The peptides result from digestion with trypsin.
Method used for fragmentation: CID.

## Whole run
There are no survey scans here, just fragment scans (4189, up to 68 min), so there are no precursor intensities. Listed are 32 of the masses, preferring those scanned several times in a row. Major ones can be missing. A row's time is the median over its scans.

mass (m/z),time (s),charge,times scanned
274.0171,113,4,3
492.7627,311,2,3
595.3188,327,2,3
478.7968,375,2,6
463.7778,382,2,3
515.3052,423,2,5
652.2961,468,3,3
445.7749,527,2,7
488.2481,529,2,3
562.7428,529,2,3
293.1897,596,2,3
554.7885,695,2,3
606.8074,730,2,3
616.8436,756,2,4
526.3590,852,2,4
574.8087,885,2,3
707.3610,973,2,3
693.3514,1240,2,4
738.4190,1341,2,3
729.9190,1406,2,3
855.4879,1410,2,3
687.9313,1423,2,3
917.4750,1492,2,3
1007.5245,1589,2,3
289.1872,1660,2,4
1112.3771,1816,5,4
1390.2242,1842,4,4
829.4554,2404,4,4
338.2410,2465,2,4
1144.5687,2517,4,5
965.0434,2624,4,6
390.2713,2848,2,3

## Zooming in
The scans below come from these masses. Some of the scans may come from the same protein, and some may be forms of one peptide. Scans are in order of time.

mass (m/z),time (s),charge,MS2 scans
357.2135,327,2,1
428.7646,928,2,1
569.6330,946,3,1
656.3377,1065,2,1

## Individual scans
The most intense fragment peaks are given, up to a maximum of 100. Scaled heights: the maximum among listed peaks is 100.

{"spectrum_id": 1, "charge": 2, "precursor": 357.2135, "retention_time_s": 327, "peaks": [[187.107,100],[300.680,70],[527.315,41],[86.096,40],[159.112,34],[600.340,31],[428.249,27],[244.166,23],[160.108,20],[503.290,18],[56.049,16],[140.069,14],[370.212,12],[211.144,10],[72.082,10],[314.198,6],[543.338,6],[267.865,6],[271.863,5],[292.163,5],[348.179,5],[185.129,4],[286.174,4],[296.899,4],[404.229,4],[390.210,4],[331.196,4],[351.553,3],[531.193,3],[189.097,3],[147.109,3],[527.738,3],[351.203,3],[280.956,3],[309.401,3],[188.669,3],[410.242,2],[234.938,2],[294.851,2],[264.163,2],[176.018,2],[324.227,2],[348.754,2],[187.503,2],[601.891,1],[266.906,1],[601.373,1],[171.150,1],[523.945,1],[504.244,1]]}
Annotation: 72.082 is imm V, 159.112 is a2, 187.107 is b2, 244.166 is y2, 264.163 is y5(2+), 286.174 is b3, 410.242 is y4-18, 428.249 is y4, 527.315 is y5
Candidate: SVVSPPK [uncertain]

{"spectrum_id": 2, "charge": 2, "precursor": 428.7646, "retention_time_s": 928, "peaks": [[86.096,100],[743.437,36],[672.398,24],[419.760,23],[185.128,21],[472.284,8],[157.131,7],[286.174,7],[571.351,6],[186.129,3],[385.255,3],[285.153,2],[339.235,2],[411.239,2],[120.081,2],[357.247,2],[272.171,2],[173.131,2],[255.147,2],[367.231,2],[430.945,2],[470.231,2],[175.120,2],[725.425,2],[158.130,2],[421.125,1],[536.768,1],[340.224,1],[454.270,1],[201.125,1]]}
Annotation: 86.096 is imm L/I, 175.120 is y1, 201.125 is TV internal, 255.147 is y2-17, 272.171 is y2, 367.231 is b4-18, 385.255 is y3, 419.760 is prec-18(2+), 454.270 is b5-18, 472.284 is b5, 725.425 is y7-18, 743.437 is y7
Candidate: LTVASLPR [outside chance]
Source protein: Neogenin (NEO1, F6PR19), if the peptide is right

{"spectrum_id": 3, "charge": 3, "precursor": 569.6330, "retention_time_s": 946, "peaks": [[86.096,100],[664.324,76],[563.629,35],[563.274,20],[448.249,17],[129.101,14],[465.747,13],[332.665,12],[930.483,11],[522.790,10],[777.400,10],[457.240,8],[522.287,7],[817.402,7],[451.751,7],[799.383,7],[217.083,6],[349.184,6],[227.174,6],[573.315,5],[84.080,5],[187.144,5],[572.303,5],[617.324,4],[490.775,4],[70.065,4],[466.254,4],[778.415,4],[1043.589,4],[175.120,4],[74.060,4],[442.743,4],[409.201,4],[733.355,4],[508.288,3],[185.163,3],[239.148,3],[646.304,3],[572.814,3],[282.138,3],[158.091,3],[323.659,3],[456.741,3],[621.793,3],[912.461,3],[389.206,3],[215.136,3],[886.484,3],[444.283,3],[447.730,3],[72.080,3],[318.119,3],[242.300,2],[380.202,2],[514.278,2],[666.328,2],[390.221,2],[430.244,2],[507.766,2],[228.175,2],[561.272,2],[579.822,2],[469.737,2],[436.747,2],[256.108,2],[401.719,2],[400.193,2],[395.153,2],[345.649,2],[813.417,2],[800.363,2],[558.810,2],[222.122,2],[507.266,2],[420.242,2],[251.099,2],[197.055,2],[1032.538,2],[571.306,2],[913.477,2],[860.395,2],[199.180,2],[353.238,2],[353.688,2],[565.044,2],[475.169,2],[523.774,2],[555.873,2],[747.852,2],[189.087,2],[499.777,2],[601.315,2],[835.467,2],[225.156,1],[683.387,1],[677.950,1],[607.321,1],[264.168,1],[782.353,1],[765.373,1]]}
Annotation: 72.080 is imm V, 74.060 is imm T, 84.080 is imm K-17, 86.096 is imm L/I, 158.091 is y1-17, 175.120 is y1, 187.144 is TL-28 internal, 199.180 is LI-28 internal, 215.136 is TL internal, 225.156 is b2-17, 227.174 is LI internal, 282.138 is y5(2+), 323.659 is y6-18(2+), 332.665 is y6(2+), 349.184 is y3, 380.202 is y7-18(2+), 389.206 is y7(2+), 400.193 is b8-18(2+), 409.201 is b8(2+), 430.244 is y4-18, 436.747 is y8-18(2+), 448.249 is y4, 456.741 is b9-18(2+), 457.240 is b9-17(2+), 465.747 is b9(2+), 522.287 is b10(2+), 563.274 is y5, 563.629 is prec-18(3+), 572.303 is b5, 572.814 is b11(2+), 646.304 is y6-18, 664.324 is y6, 733.355 is y14(2+), 777.400 is y7, 799.383 is b8-18, 800.363 is b8-17, 817.402 is b8, 912.461 is b9-18, 930.483 is b9
Candidate: LKQSDSGTLITDVSSR [secure]

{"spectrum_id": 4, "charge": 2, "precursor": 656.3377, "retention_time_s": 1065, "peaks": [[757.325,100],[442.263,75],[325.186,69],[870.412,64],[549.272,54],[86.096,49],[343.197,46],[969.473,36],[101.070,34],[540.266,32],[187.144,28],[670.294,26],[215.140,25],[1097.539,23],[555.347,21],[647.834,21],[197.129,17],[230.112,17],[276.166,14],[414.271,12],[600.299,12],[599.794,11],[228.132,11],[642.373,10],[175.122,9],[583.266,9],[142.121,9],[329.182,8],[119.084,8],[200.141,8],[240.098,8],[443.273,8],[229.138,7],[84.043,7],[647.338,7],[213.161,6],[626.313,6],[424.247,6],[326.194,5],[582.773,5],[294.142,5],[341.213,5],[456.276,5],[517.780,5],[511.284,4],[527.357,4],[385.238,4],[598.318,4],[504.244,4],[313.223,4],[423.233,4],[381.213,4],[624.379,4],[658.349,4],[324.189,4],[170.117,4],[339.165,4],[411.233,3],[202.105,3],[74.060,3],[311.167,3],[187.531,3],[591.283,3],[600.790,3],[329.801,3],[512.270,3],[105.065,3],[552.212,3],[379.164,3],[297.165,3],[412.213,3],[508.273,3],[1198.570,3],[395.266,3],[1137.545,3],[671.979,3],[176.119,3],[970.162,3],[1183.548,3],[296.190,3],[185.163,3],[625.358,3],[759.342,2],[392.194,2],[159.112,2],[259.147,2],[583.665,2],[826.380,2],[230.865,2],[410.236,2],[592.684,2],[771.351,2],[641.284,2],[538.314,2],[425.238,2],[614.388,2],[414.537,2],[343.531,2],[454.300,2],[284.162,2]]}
Annotation: 74.060 is imm T, 84.043 is imm Q-17, 86.096 is imm L/I, 101.070 is imm Q, 175.122 is y1, 187.144 is a2, 197.129 is b2-18, 215.140 is b2, 228.132 is QV internal, 230.112 is TQ internal, 276.166 is y2, 311.167 is TQV-18 internal, 325.186 is b3-18, 329.182 is TQV internal, 343.197 is b3, 379.164 is y6(2+), 414.271 is a4, 423.233 is y3, 424.247 is b4-18, 425.238 is b4-17, 442.263 is b4, 538.314 is b5-17, 540.266 is y9-18(2+), 549.272 is y9(2+), 555.347 is b5, 583.266 is y4, 591.283 is y10-17(2+), 599.794 is y10(2+), 600.299 is y10(2+) 13C, 614.388 is a6, 624.379 is b6-18, 625.358 is b6-17, 642.373 is b6, 647.338 is prec-18(2+), 647.834 is prec-17(2+), 670.294 is y5, 757.325 is y6, 870.412 is y7, 969.473 is y8, 1097.539 is y9, 1137.545 is b10, 1198.570 is y10
Candidate: ITQVISSC(cam)FTR [secure]

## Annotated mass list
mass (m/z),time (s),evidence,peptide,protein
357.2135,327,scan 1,SVVSPPK (uncertain),-
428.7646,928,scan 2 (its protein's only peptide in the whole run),LTVASLPR (only a guess),"NEO1, if the peptide is right (rests on one peptide)"
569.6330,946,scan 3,LKQSDSGTLITDVSSR,-
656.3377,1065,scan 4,ITQVISSC(cam)FTR,-